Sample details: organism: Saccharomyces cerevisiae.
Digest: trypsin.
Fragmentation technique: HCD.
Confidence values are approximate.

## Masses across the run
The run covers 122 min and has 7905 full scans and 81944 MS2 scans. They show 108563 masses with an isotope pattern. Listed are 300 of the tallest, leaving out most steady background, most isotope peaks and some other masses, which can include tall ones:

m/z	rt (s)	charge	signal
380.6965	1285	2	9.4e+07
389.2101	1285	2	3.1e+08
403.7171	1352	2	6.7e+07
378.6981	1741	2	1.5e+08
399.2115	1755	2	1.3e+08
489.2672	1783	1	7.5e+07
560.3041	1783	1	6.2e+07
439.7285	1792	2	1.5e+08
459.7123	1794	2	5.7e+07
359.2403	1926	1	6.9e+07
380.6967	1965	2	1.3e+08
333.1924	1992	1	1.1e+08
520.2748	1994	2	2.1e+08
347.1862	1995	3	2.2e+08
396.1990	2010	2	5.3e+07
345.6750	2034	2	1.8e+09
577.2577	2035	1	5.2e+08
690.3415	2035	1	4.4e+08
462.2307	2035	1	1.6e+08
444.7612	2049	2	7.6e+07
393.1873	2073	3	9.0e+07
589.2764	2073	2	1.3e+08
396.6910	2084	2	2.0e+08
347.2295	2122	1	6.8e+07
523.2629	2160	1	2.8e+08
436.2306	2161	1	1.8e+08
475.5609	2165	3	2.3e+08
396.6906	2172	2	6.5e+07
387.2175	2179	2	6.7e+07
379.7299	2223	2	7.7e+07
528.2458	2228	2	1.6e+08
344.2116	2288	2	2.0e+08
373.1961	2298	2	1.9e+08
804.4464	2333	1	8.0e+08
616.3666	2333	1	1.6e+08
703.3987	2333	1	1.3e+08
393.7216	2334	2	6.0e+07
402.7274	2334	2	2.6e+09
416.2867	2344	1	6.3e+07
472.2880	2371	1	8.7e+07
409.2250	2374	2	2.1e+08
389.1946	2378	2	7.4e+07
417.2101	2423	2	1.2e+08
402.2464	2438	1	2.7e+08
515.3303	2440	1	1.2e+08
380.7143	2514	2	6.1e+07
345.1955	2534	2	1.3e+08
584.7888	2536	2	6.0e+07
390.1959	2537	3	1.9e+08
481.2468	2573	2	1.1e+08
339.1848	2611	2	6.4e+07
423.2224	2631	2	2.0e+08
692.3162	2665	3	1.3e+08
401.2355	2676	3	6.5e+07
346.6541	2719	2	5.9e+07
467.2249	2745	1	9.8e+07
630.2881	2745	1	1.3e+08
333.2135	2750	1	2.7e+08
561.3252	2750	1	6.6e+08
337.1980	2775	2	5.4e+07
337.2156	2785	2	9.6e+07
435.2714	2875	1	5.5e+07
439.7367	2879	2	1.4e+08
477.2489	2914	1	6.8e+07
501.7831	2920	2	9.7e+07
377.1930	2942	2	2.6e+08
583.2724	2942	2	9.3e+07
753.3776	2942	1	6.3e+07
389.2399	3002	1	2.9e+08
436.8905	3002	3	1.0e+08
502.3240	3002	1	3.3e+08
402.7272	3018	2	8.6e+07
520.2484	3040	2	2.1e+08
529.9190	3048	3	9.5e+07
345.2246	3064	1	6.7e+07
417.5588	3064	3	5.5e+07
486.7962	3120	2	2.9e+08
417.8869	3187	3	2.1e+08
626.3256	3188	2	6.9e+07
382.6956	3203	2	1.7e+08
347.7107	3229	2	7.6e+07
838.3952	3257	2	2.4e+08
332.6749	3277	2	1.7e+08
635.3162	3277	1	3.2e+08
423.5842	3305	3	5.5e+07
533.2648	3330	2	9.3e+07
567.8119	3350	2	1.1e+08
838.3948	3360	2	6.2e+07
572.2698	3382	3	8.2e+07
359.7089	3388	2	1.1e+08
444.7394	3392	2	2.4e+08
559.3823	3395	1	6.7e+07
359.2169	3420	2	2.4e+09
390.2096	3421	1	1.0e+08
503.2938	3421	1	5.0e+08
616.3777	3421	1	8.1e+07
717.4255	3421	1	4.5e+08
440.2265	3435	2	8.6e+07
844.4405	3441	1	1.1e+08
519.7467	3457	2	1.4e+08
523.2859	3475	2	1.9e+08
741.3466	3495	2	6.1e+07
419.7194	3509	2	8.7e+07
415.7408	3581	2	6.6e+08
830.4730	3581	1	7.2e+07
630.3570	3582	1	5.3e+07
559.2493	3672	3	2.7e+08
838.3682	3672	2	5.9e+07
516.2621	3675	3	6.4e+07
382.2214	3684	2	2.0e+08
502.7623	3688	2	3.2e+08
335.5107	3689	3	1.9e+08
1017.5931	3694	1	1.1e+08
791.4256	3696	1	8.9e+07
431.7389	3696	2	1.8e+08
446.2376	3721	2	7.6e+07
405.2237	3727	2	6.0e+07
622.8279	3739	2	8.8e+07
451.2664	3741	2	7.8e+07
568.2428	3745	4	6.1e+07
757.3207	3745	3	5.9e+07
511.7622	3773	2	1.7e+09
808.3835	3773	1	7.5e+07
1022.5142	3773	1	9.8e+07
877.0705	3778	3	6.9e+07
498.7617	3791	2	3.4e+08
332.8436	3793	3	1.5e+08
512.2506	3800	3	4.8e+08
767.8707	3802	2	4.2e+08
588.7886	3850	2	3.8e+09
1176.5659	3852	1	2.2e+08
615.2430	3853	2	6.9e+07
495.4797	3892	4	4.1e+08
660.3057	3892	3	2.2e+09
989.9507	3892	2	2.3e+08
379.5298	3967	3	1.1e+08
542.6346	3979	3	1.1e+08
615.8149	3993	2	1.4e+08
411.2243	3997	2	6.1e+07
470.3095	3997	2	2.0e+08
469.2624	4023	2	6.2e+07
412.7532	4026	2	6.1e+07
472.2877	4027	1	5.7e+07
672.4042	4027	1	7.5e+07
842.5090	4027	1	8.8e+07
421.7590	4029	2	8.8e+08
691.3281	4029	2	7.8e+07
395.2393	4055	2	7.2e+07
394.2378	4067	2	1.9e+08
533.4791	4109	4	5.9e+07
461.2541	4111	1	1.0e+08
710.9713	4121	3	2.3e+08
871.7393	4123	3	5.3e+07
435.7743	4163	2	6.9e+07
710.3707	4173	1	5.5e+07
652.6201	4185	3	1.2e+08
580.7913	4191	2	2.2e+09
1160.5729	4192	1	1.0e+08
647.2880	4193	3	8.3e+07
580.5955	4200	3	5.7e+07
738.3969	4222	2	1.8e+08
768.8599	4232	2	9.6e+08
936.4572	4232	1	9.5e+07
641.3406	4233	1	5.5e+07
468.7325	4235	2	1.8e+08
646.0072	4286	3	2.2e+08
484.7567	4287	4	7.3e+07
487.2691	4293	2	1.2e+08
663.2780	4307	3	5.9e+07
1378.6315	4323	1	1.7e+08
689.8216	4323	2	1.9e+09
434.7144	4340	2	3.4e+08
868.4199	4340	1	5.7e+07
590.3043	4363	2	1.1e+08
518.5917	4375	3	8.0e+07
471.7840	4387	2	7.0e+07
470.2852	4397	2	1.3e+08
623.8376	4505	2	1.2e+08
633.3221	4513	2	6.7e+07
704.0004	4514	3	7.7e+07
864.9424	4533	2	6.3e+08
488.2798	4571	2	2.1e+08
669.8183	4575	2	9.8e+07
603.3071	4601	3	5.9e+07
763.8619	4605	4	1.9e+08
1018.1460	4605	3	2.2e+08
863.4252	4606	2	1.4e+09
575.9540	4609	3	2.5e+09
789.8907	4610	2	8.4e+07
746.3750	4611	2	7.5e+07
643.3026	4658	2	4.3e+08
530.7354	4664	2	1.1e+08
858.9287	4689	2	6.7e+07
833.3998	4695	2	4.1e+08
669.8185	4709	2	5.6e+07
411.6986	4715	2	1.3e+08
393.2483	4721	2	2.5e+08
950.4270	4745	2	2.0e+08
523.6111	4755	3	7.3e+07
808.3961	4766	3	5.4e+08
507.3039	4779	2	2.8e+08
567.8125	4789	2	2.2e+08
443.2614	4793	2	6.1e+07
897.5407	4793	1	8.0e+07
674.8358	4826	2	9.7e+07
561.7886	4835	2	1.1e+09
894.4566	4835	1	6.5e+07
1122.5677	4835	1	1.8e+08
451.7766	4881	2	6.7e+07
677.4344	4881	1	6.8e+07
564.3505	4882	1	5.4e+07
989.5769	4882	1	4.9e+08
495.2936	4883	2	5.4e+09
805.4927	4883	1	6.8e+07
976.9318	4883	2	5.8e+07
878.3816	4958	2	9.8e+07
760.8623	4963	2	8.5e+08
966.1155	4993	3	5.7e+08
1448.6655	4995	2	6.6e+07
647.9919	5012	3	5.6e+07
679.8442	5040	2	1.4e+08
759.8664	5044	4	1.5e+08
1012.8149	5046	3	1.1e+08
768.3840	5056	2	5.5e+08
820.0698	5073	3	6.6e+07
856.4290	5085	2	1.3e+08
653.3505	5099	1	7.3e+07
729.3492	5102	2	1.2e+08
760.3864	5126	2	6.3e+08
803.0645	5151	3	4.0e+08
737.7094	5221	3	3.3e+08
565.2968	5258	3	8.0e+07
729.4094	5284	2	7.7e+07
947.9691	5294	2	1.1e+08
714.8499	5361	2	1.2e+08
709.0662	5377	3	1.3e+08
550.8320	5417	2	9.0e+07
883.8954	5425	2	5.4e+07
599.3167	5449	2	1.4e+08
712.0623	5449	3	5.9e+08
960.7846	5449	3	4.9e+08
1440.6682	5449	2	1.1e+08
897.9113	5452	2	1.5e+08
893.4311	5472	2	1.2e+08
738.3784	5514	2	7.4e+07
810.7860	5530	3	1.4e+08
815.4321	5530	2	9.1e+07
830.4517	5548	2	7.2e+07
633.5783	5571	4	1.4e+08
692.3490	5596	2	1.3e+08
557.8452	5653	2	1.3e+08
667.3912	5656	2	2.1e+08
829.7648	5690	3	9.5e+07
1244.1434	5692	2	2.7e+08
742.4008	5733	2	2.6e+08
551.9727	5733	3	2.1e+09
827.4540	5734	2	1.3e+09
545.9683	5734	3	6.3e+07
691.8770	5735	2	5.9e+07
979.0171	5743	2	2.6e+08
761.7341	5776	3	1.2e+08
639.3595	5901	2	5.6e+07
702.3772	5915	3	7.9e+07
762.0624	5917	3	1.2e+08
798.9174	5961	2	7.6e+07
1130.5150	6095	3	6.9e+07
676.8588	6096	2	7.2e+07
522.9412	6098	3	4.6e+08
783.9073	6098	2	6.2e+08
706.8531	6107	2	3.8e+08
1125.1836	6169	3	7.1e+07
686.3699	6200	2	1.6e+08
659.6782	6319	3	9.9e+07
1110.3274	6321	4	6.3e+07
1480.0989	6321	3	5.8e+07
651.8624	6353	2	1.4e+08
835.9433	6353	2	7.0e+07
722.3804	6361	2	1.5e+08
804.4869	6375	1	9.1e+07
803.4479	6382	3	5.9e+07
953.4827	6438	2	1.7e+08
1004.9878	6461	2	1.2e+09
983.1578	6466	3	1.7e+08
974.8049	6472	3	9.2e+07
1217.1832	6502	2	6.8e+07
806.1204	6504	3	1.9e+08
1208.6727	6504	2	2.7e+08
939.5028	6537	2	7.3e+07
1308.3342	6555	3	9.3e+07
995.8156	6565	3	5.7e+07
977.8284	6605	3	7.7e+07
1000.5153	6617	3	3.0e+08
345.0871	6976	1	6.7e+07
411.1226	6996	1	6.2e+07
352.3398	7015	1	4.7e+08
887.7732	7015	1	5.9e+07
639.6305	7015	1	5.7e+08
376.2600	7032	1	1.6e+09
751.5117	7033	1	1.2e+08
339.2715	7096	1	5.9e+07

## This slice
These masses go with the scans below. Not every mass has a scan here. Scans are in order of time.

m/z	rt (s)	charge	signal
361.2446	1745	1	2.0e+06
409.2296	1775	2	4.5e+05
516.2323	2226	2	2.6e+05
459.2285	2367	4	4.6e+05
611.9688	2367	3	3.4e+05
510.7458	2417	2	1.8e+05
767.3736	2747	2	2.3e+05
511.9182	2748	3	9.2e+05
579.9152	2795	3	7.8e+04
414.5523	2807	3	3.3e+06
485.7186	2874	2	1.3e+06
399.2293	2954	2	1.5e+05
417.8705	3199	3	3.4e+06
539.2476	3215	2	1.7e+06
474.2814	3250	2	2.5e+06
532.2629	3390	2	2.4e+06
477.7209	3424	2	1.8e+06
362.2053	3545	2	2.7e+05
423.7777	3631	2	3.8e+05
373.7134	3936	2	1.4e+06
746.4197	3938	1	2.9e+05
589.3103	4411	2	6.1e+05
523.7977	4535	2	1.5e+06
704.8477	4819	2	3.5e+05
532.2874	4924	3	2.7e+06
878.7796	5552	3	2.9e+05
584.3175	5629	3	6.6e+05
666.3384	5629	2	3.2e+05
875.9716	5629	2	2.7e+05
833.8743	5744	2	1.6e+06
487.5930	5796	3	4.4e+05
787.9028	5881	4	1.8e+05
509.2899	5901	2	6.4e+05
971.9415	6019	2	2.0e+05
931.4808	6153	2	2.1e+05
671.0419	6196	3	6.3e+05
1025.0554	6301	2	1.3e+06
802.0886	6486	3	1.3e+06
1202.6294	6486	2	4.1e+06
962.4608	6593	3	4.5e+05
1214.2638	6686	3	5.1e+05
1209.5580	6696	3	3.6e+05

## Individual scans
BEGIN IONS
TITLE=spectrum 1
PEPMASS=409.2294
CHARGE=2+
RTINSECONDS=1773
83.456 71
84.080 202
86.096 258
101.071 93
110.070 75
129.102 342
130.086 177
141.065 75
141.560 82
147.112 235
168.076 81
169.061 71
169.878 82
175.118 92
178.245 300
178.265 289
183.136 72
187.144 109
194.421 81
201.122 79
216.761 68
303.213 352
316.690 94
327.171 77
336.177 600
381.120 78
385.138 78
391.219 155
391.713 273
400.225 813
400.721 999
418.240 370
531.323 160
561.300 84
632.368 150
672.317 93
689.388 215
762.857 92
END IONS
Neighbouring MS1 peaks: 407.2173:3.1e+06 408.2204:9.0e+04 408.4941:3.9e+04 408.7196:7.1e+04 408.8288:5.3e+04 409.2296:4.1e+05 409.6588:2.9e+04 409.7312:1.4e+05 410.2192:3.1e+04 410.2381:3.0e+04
Peak annotations: 147.112 is y1 +K | 303.213 is y2 +R | 418.240 is y3 +D | 531.323 is y4 +L | 632.368 is y5 +T | 316.690 is y5^2+ | 689.388 is y6 +G | 400.225 is b4 | 336.177 is b6^2+ +DR | 129.102 is y1-18 | 130.086 is y1-17 | 168.076 is b2-18 | 169.061 is b2-17 | 327.171 is b6-18^2+ | 101.071 is a1 | 400.721 is p-17^2+ | 84.080 is immonium K-17 | 86.096 is immonium L/I
Call: QGTLDRK
Confidence: 99%
Next best: nothing close

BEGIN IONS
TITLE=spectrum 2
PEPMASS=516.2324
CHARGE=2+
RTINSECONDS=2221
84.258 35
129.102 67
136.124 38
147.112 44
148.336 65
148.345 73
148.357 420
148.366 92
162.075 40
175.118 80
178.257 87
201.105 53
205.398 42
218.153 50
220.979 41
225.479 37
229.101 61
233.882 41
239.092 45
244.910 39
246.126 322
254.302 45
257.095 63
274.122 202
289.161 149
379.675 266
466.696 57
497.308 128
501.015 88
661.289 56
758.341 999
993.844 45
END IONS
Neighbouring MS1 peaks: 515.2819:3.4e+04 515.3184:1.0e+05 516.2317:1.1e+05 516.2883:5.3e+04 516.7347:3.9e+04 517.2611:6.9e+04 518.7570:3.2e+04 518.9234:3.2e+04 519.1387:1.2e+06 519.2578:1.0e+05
Peak annotations: 175.118 is y1 +R | 289.161 is y2 +N | 661.289 is y5 +QED | 758.341 is y6 +P | 379.675 is y6^2+ | 466.696 is y7^2+ +C[+71.0371] | 274.122 is b2 +VC[+71.0371] | 246.126 is a2
Call: VC[+71.0371]PQEDNR
Confidence: 90%
Next best: nothing close

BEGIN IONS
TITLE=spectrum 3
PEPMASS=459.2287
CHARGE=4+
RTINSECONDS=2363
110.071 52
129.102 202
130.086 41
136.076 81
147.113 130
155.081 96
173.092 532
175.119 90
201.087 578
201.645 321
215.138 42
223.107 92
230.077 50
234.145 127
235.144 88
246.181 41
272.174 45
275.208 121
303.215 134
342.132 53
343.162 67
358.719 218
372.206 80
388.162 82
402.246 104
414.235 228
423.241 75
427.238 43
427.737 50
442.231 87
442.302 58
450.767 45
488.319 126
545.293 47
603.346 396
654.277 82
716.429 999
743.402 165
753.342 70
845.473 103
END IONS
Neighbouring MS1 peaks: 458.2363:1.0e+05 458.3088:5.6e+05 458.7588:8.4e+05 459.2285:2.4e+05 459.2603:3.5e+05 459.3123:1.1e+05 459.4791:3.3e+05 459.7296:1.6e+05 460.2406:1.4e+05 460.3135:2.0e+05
Peak annotations: 175.119 is y1 +R | 303.215 is y2 +K | 201.645 is y3^2+ +V | 743.402 is y6 +PED | 372.206 is y6^2+ | 545.293 is y9^2+ +M[+15.9949]AK | 388.162 is b3 +SYH | 427.737 is y7-17^2+ | 223.107 is a2 | 110.071 is immonium H | 136.076 is immonium Y
Call: SYHAASQM[+15.9949]AKPEDVKR
Confidence: 90%
Next best: nothing close
Likely also present: AEIDNVKK (2+), giving 147.113 is y1 | 201.087 is b2 | 275.208 is y2 | 488.319 is y4 | 603.346 is y5 | 716.429 is y6 | 845.473 is y7

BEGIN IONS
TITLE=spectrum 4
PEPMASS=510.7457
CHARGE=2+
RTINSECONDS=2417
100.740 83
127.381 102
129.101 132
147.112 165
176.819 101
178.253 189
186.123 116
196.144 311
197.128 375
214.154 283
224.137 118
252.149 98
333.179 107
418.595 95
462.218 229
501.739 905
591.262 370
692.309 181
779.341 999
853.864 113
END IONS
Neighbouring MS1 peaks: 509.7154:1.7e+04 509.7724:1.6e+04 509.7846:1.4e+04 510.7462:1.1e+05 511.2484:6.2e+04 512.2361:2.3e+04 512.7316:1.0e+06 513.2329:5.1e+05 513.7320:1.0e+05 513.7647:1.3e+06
Peak annotations: 147.112 is y1 +K | 333.179 is y3 +GE | 462.218 is y4 +E | 591.262 is y5 +E | 692.309 is y6 +T | 779.341 is y7 +S | 129.101 is y1-18 | 224.137 is b2-18 | 214.154 is a2 | 501.739 is p-18^2+
Call: QISTEEGEK
Confidence: 99%
Next best: nothing close

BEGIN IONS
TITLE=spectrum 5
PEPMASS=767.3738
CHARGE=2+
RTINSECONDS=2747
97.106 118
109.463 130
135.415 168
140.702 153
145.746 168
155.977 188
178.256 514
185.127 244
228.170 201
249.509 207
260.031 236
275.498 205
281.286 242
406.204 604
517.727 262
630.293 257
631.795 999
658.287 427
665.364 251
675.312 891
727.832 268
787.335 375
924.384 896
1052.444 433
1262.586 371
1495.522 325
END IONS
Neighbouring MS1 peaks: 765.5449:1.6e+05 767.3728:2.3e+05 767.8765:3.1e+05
Peak annotations: 406.204 is y4 | 658.287 is y6 +HD | 787.335 is y7 +E | 924.384 is y8 +H | 1052.444 is y9 +Q | 1262.586 is y11 +PI | 631.795 is y11^2+ | 675.312 is y12^2+ +S | 185.127 is b2 +IA | 517.727 is y9-18^2+
Call: IASPIQHEHDSGSR
Confidence: 99%
Next best: nothing close

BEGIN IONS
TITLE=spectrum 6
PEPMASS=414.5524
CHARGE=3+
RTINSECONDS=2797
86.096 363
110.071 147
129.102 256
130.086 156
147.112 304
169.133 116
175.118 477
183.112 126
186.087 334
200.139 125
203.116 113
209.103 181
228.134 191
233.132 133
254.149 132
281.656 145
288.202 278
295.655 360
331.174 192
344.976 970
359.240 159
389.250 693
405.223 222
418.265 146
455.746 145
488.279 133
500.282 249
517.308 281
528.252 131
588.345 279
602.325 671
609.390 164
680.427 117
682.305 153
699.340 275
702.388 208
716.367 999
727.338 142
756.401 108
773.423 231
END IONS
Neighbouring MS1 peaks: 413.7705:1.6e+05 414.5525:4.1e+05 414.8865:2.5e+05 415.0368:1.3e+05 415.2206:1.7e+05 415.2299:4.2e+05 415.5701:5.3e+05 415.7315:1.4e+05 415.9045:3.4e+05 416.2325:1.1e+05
Peak annotations: 175.118 is y1 +R | 288.202 is y2 +I | 389.250 is y3 +T | 517.308 is y4 +Q | 588.345 is y5 +A | 702.388 is y6 +N | 773.423 is y7 +A | 455.746 is y8^2+ +H | 500.282 is y4-17 | 756.401 is y7-17 | 405.223 is b4-64 | 233.132 is a2 | 86.096 is immonium L/I | 110.071 is immonium H
Call: M[+15.9949]LAHANAQTIR
Confidence: 99%
Next best: nothing close

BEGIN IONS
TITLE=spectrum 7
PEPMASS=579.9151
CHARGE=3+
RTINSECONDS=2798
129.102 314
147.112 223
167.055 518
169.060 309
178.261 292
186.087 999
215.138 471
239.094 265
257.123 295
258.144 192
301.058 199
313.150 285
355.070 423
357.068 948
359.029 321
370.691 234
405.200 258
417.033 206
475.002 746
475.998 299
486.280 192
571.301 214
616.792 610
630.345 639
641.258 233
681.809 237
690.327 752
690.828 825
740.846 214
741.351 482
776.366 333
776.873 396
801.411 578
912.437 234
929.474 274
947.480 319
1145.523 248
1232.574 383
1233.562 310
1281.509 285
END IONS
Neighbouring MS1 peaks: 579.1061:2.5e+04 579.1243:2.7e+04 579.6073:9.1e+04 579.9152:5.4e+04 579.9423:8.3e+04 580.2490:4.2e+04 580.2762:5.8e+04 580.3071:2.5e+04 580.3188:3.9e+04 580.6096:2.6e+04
Peak annotations: 147.112 is y1 +K | 1281.509 is y12 | 641.258 is y12^2+ | 129.102 is y1-18 | 215.138 is a2
Call: IEDVGSDEEDDSGKDK
Confidence: 55%
Next best: something unlisted (prob. 45%)
Likely also present: ANATFSSEQGNPKEEK (3+), giving 186.087 is b2 | 257.123 is b3 | 405.200 is y3 | 630.345 is y5 | 801.411 is y7 | 929.474 is y8 | 1232.574 is y11

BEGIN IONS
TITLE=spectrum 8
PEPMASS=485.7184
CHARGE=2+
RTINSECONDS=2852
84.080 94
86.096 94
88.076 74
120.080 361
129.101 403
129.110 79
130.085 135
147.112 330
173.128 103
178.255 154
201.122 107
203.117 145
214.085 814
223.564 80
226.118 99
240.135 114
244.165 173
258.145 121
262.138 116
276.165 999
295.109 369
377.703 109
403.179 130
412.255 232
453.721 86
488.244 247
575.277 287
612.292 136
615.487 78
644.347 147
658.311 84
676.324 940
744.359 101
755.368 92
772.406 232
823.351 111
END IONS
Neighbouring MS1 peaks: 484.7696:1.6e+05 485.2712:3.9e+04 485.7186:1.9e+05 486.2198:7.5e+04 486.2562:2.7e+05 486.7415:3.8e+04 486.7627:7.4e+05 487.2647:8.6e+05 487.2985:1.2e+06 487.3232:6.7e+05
Peak annotations: 276.165 is y2 +TR | 488.244 is y4 +PD | 575.277 is y5 +S | 676.324 is y6 +T | 823.351 is y7 +M[+15.9949] | 295.109 is b2 +FM[+15.9949] | 658.311 is y6-18 | 403.179 is y7-18^2+ | 120.080 is immonium F
Call: FM[+15.9949]TSPDTR
Confidence: 99%
Next best: nothing close

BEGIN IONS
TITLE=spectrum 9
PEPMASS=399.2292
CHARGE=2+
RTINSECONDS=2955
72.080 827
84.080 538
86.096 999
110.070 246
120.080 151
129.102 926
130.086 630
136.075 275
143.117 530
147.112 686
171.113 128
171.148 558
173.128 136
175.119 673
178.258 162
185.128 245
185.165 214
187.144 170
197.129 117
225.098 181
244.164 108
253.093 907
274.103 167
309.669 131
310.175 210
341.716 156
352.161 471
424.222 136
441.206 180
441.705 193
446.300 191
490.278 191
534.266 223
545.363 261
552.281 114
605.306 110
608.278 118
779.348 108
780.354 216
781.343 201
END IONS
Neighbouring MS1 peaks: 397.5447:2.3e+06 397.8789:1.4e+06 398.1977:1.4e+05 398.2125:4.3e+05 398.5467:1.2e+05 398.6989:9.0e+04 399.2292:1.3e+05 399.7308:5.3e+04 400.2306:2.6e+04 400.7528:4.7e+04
Peak annotations: 147.112 is y1 +K | 446.300 is y4 +LSV | 545.363 is y5 +V | 341.716 is y6^2+ +H | 253.093 is b2 +DH | 352.161 is b3 +V | 552.281 is b5 +LS | 129.102 is y1-18 | 130.086 is y1-17 | 534.266 is b5-18 | 225.098 is a2 | 72.080 is immonium V | 84.080 is immonium K-17 | 86.096 is immonium L/I | 110.070 is immonium H
Call: DHVLSVK
Confidence: 99%
Next best: nothing close

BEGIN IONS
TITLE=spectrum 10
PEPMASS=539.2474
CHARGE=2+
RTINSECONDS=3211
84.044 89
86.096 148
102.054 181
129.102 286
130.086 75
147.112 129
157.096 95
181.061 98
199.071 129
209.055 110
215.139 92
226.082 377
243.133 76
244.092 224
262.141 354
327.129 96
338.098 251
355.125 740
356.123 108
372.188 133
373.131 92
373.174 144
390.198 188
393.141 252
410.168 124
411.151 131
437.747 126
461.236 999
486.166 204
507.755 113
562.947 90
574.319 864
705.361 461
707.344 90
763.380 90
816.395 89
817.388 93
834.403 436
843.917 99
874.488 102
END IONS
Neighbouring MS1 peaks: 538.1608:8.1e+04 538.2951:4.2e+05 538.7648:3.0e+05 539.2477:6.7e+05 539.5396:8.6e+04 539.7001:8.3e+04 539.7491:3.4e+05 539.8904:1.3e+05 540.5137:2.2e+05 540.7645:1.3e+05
Peak annotations: 147.112 is y1 +K | 262.141 is y2 +D | 390.198 is y3 +Q | 461.236 is y4 +A | 574.319 is y5 +L | 705.361 is y6 +M | 834.403 is y7 +E | 244.092 is b2 +EN | 129.102 is y1-18 | 130.086 is y1-17 | 372.188 is y3-18 | 373.174 is y3-17 | 816.395 is y7-18 | 226.082 is b2-18 | 355.125 is b3-18 | 486.166 is b4-18 | 102.054 is a1 | 84.044 is immonium E-18 | 86.096 is immonium L/I
Call: ENEMLAQDK
Confidence: 99%
Next best: nothing close

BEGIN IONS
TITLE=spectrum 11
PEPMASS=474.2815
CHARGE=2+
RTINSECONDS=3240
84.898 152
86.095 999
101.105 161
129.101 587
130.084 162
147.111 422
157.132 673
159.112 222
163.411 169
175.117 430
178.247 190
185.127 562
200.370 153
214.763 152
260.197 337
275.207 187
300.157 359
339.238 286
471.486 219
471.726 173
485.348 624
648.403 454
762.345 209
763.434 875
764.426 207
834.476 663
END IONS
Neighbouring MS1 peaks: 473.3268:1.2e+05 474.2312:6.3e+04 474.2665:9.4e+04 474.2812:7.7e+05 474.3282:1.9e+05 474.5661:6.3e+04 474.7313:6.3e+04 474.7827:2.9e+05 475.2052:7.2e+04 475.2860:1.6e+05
Peak annotations: 147.111 is y1 +K | 275.207 is y2 +K | 485.348 is y4 +PI | 648.403 is y5 +Y | 763.434 is y6 +D | 834.476 is y7 +A | 185.127 is b2 +LA | 300.157 is b3 +D | 129.101 is y1-18 | 130.084 is y1-17 | 157.132 is a2 | 339.238 is internal PIK | 86.095 is immonium L/I
Call: LADYPIKK
Confidence: 99%
Next best: nothing close

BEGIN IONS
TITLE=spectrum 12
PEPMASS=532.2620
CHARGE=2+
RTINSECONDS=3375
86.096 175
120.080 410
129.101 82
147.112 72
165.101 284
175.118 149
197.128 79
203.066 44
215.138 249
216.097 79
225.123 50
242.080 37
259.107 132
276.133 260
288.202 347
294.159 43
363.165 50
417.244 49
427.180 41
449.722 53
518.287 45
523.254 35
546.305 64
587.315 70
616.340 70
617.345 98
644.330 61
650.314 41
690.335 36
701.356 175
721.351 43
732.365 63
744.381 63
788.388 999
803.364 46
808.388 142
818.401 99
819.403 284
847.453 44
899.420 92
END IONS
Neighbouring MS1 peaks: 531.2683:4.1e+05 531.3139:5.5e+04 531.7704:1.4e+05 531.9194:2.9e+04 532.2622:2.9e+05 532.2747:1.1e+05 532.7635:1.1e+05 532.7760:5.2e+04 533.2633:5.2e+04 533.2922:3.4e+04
Peak annotations: 175.118 is y1 +R | 288.202 is y2 +I | 587.315 is y5 +PSD | 294.159 is y5^2+ | 644.330 is y6 +G | 701.356 is y7 +G | 788.388 is y8 +S | 276.133 is b2 +FQ | 363.165 is b3 +S | 899.420 is y9-17 | 449.722 is y9-18^2+ | 259.107 is b2-17 | 523.254 is p-18^2+ | 203.066 is internal SD | 216.097 is internal QS | 86.096 is immonium L/I | 120.080 is immonium F
Call: FQSGGPSDIR
Confidence: 99%
Next best: nothing close

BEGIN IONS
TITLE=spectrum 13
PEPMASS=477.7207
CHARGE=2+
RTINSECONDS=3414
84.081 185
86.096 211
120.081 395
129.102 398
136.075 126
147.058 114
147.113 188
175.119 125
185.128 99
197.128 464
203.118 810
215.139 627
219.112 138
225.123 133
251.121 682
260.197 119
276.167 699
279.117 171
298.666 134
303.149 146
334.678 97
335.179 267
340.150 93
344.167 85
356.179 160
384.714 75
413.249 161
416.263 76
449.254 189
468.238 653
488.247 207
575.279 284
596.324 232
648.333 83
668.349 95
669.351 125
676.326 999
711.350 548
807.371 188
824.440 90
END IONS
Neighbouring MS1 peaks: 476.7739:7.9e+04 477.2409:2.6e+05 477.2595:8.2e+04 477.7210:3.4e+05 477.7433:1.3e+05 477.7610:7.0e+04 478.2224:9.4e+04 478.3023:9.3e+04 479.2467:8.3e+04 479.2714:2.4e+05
Relative to scan 8, this peptide measures about 16.00 Da lighter. Shared peaks include that scan's y2, y4, y5 and y6. Shifted by that mass: scan 8's b2 to 279.117, y7 to 807.371.
Peak annotations: 175.119 is y1 +R | 276.167 is y2 +T | 488.247 is y4 +PD | 575.279 is y5 +S | 676.326 is y6 +T | 807.371 is y7 +M | 279.117 is b2 +FM | 251.121 is a2 | 120.081 is immonium F
Call: FMTSPDTR
Confidence: 99%
Next best: nothing close

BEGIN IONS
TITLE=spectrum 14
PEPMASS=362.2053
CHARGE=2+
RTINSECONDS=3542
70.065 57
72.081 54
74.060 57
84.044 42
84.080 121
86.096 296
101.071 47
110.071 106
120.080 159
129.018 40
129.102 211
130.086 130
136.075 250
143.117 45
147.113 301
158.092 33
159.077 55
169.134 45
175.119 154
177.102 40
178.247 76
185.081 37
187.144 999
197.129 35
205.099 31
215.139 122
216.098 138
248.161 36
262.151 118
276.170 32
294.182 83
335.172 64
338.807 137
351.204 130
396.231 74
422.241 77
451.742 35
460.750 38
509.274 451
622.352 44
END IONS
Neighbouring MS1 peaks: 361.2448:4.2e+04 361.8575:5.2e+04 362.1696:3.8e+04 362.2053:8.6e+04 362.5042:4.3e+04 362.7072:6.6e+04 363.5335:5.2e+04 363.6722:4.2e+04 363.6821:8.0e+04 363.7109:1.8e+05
Peak annotations: 147.113 is y1 +K | 294.182 is y2 +F | 351.204 is y3 +G | 422.241 is y4 +A | 509.274 is y5 +S | 622.352 is y6 +I | 215.139 is b2 +TI | 129.102 is y1-18 | 130.086 is y1-17 | 276.170 is y2-18 | 197.129 is b2-18 | 74.060 is a1 | 187.144 is a2 | 159.077 is internal SA | 177.102 is internal GF-28 | 205.099 is internal GF | 216.098 is internal SAG | 84.080 is immonium K-17 | 86.096 is immonium L/I | 120.080 is immonium F
Call: TISAGFK
Confidence: 99%
Next best: nothing close

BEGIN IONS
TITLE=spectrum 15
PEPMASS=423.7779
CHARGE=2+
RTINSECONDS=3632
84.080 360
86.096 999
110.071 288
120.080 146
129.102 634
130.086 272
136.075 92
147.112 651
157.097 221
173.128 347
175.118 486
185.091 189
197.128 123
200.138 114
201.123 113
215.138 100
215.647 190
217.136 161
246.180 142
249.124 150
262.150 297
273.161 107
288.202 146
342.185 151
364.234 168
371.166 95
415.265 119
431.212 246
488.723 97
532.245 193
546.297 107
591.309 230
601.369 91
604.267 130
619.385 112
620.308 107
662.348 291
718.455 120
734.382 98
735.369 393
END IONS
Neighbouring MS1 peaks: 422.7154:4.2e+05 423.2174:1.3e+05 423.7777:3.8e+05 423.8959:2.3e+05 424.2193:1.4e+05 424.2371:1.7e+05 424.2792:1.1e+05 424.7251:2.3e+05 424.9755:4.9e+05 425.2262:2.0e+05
Peak annotations: 147.112 is y1 +K | 246.180 is y2 +V | 619.385 is y5 +M[+15.9949]LL | 718.455 is y6 +V | 601.369 is b5 | 129.102 is y1-18 | 130.086 is y1-17 | 415.265 is p-17^2+ | 84.080 is immonium K-17 | 86.096 is immonium L/I
Call: KVM[+15.9949]LLVK
Confidence: 99%
Next best: nothing close

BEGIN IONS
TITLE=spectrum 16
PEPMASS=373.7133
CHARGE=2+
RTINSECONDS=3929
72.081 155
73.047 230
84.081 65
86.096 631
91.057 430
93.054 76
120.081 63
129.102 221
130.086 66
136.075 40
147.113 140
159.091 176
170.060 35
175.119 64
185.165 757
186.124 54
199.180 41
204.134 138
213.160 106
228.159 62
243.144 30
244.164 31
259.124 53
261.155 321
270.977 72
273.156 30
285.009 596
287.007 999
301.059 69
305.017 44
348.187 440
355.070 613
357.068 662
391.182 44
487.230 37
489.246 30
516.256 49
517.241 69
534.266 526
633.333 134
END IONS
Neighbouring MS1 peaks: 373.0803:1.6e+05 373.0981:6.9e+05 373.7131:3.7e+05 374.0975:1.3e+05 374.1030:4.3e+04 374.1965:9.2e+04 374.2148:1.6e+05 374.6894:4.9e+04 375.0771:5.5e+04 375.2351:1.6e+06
Peak annotations: 147.113 is y1 +K | 204.134 is y2 +G | 261.155 is y3 +G | 348.187 is y4 +S | 534.266 is y5 +W | 633.333 is y6 +V | 213.160 is b2 +LV | 129.102 is y1-18 | 130.086 is y1-17 | 186.124 is y2-18 | 243.144 is y3-18 | 516.256 is y5-18 | 517.241 is y5-17 | 259.124 is y5-17^2+ | 185.165 is a2 | 72.081 is immonium V | 84.081 is immonium K-17 | 86.096 is immonium L/I | 159.091 is immonium W
Call: LVWSGGK
Confidence: 99%
Next best: nothing close

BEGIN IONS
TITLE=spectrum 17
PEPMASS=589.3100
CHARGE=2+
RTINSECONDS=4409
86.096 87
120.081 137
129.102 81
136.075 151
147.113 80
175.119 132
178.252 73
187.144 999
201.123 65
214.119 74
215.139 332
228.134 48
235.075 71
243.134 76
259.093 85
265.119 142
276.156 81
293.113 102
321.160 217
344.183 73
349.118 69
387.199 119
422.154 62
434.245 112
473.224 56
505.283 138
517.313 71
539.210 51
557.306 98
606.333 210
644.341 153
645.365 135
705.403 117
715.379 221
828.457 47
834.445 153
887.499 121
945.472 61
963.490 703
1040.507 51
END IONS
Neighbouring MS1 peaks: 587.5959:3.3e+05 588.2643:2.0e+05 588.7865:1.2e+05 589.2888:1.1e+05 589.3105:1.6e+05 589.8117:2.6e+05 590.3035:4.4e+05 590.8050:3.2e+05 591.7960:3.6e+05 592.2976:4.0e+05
Peak annotations: 147.113 is y1 +K | 321.160 is y2 +C[+71.0371] | 434.245 is y3 +L | 505.283 is y4 +A | 606.333 is y5 +T | 705.403 is y6 +V | 834.445 is y7 +E | 963.490 is y8 +E | 215.139 is b2 +TI | 344.183 is b3 +E | 473.224 is b4 +E | 129.102 is y1-18 | 945.472 is y8-18 | 187.144 is a2 | 201.123 is internal VT | 243.134 is internal IE | 259.093 is internal EE | 86.096 is immonium L/I
Call: TIEEVTALC[+71.0371]K
Confidence: 90%
Next best: nothing close

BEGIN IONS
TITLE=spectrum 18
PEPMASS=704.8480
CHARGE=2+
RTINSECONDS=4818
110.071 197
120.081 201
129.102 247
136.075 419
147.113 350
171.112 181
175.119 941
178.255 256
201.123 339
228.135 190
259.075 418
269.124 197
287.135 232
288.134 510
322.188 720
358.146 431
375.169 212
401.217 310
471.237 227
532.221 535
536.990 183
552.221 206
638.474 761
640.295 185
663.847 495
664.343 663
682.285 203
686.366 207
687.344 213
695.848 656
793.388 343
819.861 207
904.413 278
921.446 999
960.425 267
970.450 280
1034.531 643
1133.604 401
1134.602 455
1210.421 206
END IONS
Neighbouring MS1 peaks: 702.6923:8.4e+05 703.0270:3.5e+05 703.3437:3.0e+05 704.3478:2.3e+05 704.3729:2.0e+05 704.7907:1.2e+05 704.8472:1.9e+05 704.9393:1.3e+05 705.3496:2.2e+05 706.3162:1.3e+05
Peak annotations: 175.119 is y1 +R | 322.188 is y2 +F | 664.343 is y5 +VQD | 793.388 is y6 +E | 921.446 is y7 +Q | 1034.531 is y8 +I | 1133.604 is y9 +V | 375.169 is b3 +QM[+15.9949]V | 904.413 is y7-17 | 259.075 is b2-17 | 358.146 is b3-17 | 695.848 is p-18^2+ | 228.135 is internal VQ | 120.081 is immonium F | 1134.602 is y9 iso1
Call: QM[+15.9949]VIQEVQDFR
Confidence: 99%
Next best: nothing close

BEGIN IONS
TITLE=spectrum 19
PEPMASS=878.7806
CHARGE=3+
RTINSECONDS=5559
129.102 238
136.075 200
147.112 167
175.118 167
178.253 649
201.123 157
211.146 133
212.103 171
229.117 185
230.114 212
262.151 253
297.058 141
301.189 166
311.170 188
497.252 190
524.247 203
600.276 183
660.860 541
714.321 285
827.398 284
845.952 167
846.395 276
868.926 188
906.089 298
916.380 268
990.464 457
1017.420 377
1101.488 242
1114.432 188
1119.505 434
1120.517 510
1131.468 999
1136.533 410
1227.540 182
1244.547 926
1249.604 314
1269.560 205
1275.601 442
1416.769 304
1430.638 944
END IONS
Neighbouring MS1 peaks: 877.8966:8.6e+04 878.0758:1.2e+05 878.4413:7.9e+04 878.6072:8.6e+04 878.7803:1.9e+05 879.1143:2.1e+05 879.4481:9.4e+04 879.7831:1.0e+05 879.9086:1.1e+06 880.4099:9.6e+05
Peak annotations: 175.118 is y1 +R | 714.321 is y6 | 827.398 is y7 +L | 990.464 is y8 +Y | 1119.505 is y9 +E | 1275.601 is y11 +GV | 1416.769 is b14 | 1101.488 is y9-18 | 136.075 is immonium Y | 1120.517 is y9 iso1
Call: KTGVITSITDETLGVEYLDTEHGR
Confidence: 90%
Next best: nothing close

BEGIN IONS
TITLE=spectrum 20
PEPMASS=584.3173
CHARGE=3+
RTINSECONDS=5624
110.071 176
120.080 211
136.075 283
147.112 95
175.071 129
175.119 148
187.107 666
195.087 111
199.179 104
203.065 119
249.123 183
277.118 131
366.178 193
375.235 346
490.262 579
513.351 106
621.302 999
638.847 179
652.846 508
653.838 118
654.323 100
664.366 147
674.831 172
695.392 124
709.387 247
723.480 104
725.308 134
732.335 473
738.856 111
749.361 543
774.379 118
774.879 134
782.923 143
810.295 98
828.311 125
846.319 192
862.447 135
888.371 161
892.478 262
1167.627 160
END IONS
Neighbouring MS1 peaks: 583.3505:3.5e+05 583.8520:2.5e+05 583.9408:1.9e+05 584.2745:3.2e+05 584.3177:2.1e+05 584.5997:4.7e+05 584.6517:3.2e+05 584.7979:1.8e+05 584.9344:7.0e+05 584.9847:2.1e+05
Peak annotations: 187.107 is y2 +PA | 723.480 is b7 | 1167.627 is b11 | 652.846 is b12^2+ +H | 709.387 is b13^2+ +I | 782.923 is b14^2+ +F | 366.178 is internal DHI | 110.071 is immonium H | 120.080 is immonium F
Call: KPILISAAEEDHIFPA
Confidence: 85%
Next best: something unlisted (prob. 15%)

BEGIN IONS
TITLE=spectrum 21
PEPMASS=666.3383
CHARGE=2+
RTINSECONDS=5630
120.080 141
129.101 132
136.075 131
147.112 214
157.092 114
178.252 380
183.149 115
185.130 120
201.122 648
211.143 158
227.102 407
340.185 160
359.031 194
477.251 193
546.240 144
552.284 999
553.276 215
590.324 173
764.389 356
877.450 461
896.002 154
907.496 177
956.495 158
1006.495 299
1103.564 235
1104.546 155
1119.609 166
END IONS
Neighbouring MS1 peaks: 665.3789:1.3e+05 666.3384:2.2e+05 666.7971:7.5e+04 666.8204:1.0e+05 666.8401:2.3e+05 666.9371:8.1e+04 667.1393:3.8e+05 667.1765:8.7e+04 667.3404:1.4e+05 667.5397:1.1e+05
Peak annotations: 147.112 is y1 +K | 477.251 is y4 +AQM | 590.324 is y5 +I | 764.389 is y6 +C[+71.0371] | 877.450 is y7 +L | 1006.495 is y8 +E | 1103.564 is y9 +P | 552.284 is y9^2+ | 129.101 is y1-18 | 201.122 is a2 | 183.149 is internal LP-28 | 185.130 is internal IA | 211.143 is internal LP | 227.102 is internal PE | 340.185 is internal LPE
Call: DLPELC[+71.0371]IAQMK
Confidence: 90%
Next best: nothing close

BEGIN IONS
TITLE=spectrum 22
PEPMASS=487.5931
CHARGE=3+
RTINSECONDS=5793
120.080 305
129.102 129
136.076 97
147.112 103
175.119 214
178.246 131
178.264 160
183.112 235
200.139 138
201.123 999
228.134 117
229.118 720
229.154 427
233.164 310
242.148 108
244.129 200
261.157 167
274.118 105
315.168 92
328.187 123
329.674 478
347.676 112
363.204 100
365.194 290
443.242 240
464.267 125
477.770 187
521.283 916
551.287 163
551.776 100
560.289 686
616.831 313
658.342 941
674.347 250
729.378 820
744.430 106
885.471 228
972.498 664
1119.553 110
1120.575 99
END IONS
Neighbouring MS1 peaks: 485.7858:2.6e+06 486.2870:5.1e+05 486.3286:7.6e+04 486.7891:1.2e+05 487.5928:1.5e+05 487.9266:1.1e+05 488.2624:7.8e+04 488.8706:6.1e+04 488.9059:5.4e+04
Peak annotations: 175.119 is y1 +R | 464.267 is y4 +FAA | 521.283 is y5 +G | 658.342 is y6 +H | 329.674 is y6^2+ | 729.378 is y7 +A | 365.194 is y7^2+ | 885.471 is y9 +GV | 443.242 is y9^2+ | 972.498 is y10 +S | 560.289 is y11^2+ +F | 616.831 is y12^2+ +L | 674.347 is y13^2+ +D | 229.118 is b2 +LD | 551.287 is y11-18^2+ | 551.776 is y11-17^2+ | 201.123 is a2 | 228.134 is internal GVA | 244.129 is internal SGV | 315.168 is internal SGVA | 120.080 is immonium F
Call: LDLFSGVAHGFAAR
Confidence: 99%
Next best: nothing close

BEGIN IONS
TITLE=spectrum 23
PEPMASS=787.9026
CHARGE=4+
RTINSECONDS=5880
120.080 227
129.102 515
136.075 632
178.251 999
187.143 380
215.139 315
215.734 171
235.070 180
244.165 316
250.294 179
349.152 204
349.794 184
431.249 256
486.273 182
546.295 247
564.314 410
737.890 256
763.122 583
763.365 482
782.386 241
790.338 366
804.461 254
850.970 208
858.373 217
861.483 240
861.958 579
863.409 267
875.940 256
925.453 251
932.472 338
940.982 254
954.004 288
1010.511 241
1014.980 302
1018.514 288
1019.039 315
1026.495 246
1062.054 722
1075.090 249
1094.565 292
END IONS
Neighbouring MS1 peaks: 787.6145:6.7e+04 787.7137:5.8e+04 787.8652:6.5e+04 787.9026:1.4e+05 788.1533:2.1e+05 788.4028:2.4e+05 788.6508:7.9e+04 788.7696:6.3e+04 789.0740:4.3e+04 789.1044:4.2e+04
Peak annotations: 244.165 is y2 +PK | 804.461 is y7 | 861.483 is y8 +G | 431.249 is y8^2+ | 737.890 is y13^2+ | 1062.054 is y18^2+ | 1026.495 is b8 | 763.365 is b18^3+ | 782.386 is b19^3+ +G | 129.102 is y1-18 | 120.080 is immonium F | 136.075 is immonium Y
Call: LKYQNSYEPFQYLHTDIFGPVHNLPK
Confidence: 60%
Next best: something unlisted (prob. 40%)

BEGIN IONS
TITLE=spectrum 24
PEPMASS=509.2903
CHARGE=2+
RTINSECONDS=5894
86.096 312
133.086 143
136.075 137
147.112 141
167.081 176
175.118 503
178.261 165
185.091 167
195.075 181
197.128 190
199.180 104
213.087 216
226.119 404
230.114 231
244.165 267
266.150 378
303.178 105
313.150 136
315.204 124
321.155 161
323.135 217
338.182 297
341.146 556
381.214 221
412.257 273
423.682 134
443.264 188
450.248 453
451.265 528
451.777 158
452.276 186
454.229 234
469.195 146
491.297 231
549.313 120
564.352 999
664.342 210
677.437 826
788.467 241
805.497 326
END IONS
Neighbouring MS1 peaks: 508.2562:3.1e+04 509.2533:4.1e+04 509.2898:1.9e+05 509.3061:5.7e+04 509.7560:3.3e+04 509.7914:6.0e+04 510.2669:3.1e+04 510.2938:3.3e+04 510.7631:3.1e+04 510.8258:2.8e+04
Peak annotations: 175.118 is y1 +R | 338.182 is y2 +Y | 451.265 is y3 +I | 564.352 is y4 +L | 677.437 is y5 +L | 805.497 is y6 +Q | 451.777 is y7^2+ +P | 213.087 is b2 +[+27.9949]-SP | 341.146 is b3 +Q | 454.229 is b4 +L | 321.155 is y2-17 | 788.467 is y6-17 | 443.264 is y7-17^2+ | 195.075 is b2-18 | 323.135 is b3-18 | 185.091 is a2 | 313.150 is a3 | 226.119 is internal PQ | 86.096 is immonium L/I | 136.075 is immonium Y
Call: [+27.9949]-SPQLLIYR
Confidence: 70%
Next best: S[+27.9949]PQLLIYR (prob. 10%); [+27.9949]-SPQILIYR (prob. 10%)

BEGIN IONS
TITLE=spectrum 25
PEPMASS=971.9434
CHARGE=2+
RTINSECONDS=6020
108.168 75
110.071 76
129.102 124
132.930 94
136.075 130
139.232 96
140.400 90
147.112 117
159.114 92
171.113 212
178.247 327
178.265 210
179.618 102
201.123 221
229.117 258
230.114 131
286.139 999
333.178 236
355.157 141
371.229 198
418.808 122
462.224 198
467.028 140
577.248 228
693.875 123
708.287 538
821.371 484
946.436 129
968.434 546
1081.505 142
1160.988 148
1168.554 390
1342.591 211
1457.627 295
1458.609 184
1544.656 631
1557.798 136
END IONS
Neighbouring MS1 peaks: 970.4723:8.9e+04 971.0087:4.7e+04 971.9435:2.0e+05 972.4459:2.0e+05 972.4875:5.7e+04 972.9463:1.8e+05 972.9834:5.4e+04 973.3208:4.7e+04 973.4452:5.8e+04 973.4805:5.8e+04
Peak annotations: 147.112 is y1 +K | 333.178 is y3 +AD | 462.224 is y4 +E | 577.248 is y5 +D | 708.287 is y6 +M | 821.371 is y7 +I | 968.434 is y8 +F | 1081.505 is y9 +L | 1168.554 is y10 +S | 1342.591 is y11 +C[+71.0371] | 1457.627 is y12 +D | 1544.656 is y13 +S | 171.113 is b2 +VA | 286.139 is b3 +D | 129.102 is y1-18 | 201.123 is internal LS | 229.117 is internal DL
Call: VADLSDC[+71.0371]SLFIMDEADK
Confidence: 90%
Next best: nothing close

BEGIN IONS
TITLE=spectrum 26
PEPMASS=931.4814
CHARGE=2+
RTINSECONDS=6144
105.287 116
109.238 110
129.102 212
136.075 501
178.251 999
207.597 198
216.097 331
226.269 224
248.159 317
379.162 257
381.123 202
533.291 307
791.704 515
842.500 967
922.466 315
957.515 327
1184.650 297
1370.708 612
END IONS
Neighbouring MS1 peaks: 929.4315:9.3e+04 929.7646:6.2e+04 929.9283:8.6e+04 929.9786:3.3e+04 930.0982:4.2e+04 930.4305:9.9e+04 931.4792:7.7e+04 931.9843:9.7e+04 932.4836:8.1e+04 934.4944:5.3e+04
Peak annotations: 533.291 is y5 | 842.500 is y8 +PLV | 957.515 is y9 +D | 1184.650 is y11 +NI | 1370.708 is y13 +GE | 216.097 is b2 +QS | 379.162 is b3 +Y | 129.102 is y1-18 | 922.466 is p-18^2+ | 136.075 is immonium Y
Call: QSYIGENIDPLVELSGK
Confidence: 90%
Next best: nothing close

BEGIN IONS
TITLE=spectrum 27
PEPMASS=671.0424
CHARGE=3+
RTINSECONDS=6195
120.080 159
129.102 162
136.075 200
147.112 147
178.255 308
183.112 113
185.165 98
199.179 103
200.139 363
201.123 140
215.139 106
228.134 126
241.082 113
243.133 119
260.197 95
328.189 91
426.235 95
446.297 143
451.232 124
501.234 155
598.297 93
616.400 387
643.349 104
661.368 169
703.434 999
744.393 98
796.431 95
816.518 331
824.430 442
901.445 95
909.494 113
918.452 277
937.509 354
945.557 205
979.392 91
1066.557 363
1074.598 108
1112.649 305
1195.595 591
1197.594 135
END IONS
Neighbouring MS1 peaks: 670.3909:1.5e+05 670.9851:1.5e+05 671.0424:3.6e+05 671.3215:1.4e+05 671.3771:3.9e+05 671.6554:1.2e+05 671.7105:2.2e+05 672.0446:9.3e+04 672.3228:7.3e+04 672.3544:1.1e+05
Peak annotations: 147.112 is y1 +K | 260.197 is y2 +I | 446.297 is y4 +SV | 616.400 is y6 +GL | 703.434 is y7 +S | 816.518 is y8 +I | 945.557 is y9 +E | 1074.598 is y10 +E | 451.232 is b4 | 661.368 is b6 +PL | 824.430 is b7 +Y | 937.509 is b8 +L | 1066.557 is b9 +E | 1195.595 is b10 +E | 598.297 is b10^2+ | 129.102 is y1-18 | 215.139 is y4-17^2+ | 643.349 is b6-18 | 796.431 is a7 | 183.112 is internal IS-18 | 201.123 is internal IS | 243.133 is internal LE | 136.075 is immonium Y
Call: ALEHPLYLEEISGLSVIK
Confidence: 99%
Next best: nothing close

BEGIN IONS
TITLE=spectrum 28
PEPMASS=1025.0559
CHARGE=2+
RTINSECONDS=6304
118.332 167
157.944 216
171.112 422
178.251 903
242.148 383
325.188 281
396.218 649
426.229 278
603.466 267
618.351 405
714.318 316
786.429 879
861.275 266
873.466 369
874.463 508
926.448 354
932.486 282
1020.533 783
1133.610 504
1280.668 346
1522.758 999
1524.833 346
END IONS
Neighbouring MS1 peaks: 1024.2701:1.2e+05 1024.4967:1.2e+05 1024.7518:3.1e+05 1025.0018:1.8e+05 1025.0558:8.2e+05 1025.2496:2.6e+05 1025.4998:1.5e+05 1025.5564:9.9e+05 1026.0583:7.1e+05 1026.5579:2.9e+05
Peak annotations: 618.351 is y6 | 786.429 is y8 +PA | 873.466 is y9 +S | 1020.533 is y10 +F | 1133.610 is y11 +I | 1280.668 is y12 +F | 1522.758 is y15 +GAN | 171.112 is b2 +AV | 242.148 is b3 +A | 396.218 is b5-18 | 426.229 is internal PASGI
Call: AVAATIGANFIFSPASGIVDK
Confidence: 90%
Next best: nothing close

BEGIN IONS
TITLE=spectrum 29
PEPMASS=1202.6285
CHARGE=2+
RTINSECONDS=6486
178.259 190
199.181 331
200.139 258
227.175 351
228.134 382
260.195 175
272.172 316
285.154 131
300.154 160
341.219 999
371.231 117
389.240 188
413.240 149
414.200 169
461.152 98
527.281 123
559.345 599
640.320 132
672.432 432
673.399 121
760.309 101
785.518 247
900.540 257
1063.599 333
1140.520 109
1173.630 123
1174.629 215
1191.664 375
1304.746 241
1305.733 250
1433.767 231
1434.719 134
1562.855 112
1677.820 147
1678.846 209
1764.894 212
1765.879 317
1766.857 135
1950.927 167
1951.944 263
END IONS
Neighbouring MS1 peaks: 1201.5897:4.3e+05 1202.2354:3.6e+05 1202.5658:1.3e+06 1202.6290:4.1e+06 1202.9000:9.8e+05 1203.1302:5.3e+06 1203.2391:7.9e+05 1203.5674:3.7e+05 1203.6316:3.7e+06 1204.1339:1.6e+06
Peak annotations: 260.195 is y2 +IK | 389.240 is y3 +E | 559.345 is y5 +GL | 672.432 is y6 +L | 785.518 is y7 +I | 900.540 is y8 +D | 1063.599 is y9 +Y | 1191.664 is y10 +Q | 1304.746 is y11 +I | 1433.767 is y12 +E | 1562.855 is y13 +E | 1764.894 is y15 +SD | 1950.927 is y17 +GE | 227.175 is b2 +II | 341.219 is b3 +N | 371.231 is y3-18 | 1173.630 is y10-18 | 1174.629 is y10-17 | 199.181 is a2 | 200.139 is internal IN-28 | 228.134 is internal IN | 285.154 is internal NLG | 300.154 is internal LGE | 413.240 is internal LGLE | 414.200 is internal NLGE | 461.152 is internal ESDE | 1951.944 is y17 iso1
Call: IINLGESDEEIQYDILGLEIK
Confidence: 99%
Next best: nothing close

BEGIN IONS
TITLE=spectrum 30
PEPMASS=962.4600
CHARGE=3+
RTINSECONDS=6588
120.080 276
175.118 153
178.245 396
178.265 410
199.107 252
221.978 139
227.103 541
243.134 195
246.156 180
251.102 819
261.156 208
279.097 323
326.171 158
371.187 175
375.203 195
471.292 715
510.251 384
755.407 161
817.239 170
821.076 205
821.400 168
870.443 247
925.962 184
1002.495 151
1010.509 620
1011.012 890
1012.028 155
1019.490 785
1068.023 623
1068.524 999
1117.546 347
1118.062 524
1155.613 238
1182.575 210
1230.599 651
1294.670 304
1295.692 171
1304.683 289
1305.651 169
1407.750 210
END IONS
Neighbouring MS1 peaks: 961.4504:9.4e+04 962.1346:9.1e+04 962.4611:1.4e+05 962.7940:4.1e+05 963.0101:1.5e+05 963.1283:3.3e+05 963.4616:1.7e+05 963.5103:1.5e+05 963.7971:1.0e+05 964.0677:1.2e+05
Peak annotations: 175.118 is y1 +R | 246.156 is y2 +A | 375.203 is y3 +E | 1019.490 is y8 | 510.251 is y8^2+ | 1010.509 is y18^2+ | 1068.023 is y19^2+ +N[+0.9840] | 1117.546 is y20^2+ +V | 1230.599 is y22^2+ +PE | 279.097 is b2 +DY | 251.102 is a2 | 326.171 is internal PEV | 120.080 is immonium F | 1011.012 is y18^2+ iso1 | 1068.524 is y19^2+ iso1
Call: DYFPEVN[+0.9840]GIVFLVDAADPERFDEAR
Confidence: 75%
Next best: something unlisted (prob. 25%)

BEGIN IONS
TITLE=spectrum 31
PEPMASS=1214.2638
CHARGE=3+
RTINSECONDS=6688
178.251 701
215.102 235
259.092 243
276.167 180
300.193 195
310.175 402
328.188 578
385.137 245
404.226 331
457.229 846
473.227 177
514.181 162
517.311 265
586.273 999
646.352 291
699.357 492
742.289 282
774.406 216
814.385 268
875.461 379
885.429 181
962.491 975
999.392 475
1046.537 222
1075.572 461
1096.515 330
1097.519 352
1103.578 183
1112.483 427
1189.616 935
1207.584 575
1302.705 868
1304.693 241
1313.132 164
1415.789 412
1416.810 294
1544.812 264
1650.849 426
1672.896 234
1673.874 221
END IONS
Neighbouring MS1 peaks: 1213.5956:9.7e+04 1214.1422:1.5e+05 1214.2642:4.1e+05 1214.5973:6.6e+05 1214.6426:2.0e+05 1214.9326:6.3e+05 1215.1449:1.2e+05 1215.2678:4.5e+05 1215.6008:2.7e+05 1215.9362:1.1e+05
Peak annotations: 276.167 is y2 +TR | 404.226 is y3 +Q | 517.311 is y4 +L | 646.352 is y5 +E | 774.406 is y6 +Q | 875.461 is y7 +T | 962.491 is y8 +S | 1075.572 is y9 +L | 1189.616 is y10 +N | 1302.705 is y11 +L | 1415.789 is y12 +I | 1544.812 is y13 +E | 1672.896 is y14 +Q | 1207.584 is y21^2+ | 215.102 is b2 +[+42.0106]-AT | 328.188 is b3 +L | 457.229 is b4 +E | 586.273 is b5 +E | 699.357 is b6 +L | 814.385 is b7 +D | 885.429 is b8 +A | 310.175 is b3-18 | 1096.515 is b10-18 | 300.193 is a3 | 259.092 is internal EE | 385.137 is internal PGDD | 473.227 is internal TLEE | 514.181 is internal PGDDE | 1097.519 is b10-18 iso1
Call: [+42.0106]-ATLEELDAQTLPGDDELDQEILNLSTQELQTR
Confidence: 99%
Next best: nothing close

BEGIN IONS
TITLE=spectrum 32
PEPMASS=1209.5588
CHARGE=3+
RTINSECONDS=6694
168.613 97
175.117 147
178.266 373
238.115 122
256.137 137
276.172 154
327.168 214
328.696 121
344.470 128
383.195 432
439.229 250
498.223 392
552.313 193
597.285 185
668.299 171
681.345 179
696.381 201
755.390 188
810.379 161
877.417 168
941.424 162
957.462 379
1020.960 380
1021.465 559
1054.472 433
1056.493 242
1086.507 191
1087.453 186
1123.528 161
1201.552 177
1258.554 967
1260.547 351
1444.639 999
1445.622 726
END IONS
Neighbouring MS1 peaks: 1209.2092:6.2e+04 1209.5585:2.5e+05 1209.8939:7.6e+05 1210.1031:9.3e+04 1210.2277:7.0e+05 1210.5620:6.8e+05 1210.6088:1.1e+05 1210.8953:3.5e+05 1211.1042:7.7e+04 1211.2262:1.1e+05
Peak annotations: 175.117 is y1 +R | 276.172 is y2 +T | 439.229 is y3 +Y | 552.313 is y4 +L | 681.345 is y5 +E | 957.462 is y7 +FE | 1086.507 is y8 +E | 1201.552 is y9 +D | 1258.554 is y10 +G | 1444.639 is y11 +W | 1020.960 is y17^2+ | 1056.493 is y18^2+ +A | 327.168 is internal PSAA | 597.285 is internal PGLDDV | 1021.465 is y17^2+ iso1
Call: VQEDGPWTLFSPSAAPGLDDVWGDEFEELYTR
Confidence: 90%
Next best: nothing close

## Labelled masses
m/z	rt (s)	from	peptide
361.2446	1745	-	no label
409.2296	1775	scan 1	QGTLDRK
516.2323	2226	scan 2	VC[+71.0371]PQEDNR
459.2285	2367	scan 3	SYHAASQM[+15.9949]AKPEDVKR
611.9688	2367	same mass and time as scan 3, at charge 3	SYHAASQM[+15.9949]AKPEDVKR
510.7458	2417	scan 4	QISTEEGEK
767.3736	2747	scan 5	IASPIQHEHDSGSR
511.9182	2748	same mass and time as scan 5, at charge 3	IASPIQHEHDSGSR
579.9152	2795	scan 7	IEDVGSDEEDDSGKDK (uncertain)
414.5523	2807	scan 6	M[+15.9949]LAHANAQTIR
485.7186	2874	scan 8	FM[+15.9949]TSPDTR
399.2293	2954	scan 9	DHVLSVK
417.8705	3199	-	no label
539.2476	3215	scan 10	ENEMLAQDK
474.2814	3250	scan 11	LADYPIKK
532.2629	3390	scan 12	FQSGGPSDIR
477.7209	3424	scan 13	FMTSPDTR
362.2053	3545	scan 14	TISAGFK
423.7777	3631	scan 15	KVM[+15.9949]LLVK
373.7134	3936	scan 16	LVWSGGK
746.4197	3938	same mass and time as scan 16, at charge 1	LVWSGGK
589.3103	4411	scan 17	TIEEVTALC[+71.0371]K
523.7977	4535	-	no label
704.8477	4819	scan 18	QM[+15.9949]VIQEVQDFR
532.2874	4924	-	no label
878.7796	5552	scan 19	KTGVITSITDETLGVEYLDTEHGR
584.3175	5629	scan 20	KPILISAAEEDHIFPA
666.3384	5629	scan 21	DLPELC[+71.0371]IAQMK
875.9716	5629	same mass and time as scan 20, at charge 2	KPILISAAEEDHIFPA
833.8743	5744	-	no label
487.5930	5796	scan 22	LDLFSGVAHGFAAR
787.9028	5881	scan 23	LKYQNSYEPFQYLHTDIFGPVHNLPK (uncertain)
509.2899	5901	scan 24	[+27.9949]-SPQLLIYR (site uncertain)
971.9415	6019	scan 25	VADLSDC[+71.0371]SLFIMDEADK
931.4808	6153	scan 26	QSYIGENIDPLVELSGK
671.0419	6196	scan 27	ALEHPLYLEEISGLSVIK
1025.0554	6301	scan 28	AVAATIGANFIFSPASGIVDK
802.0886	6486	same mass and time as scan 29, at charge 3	IINLGESDEEIQYDILGLEIK
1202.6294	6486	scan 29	IINLGESDEEIQYDILGLEIK
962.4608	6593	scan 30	DYFPEVN[+0.9840]GIVFLVDAADPERFDEAR (uncertain)
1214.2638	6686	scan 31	[+42.0106]-ATLEELDAQTLPGDDELDQEILNLSTQELQTR
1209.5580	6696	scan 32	VQEDGPWTLFSPSAAPGLDDVWGDEFEELYTR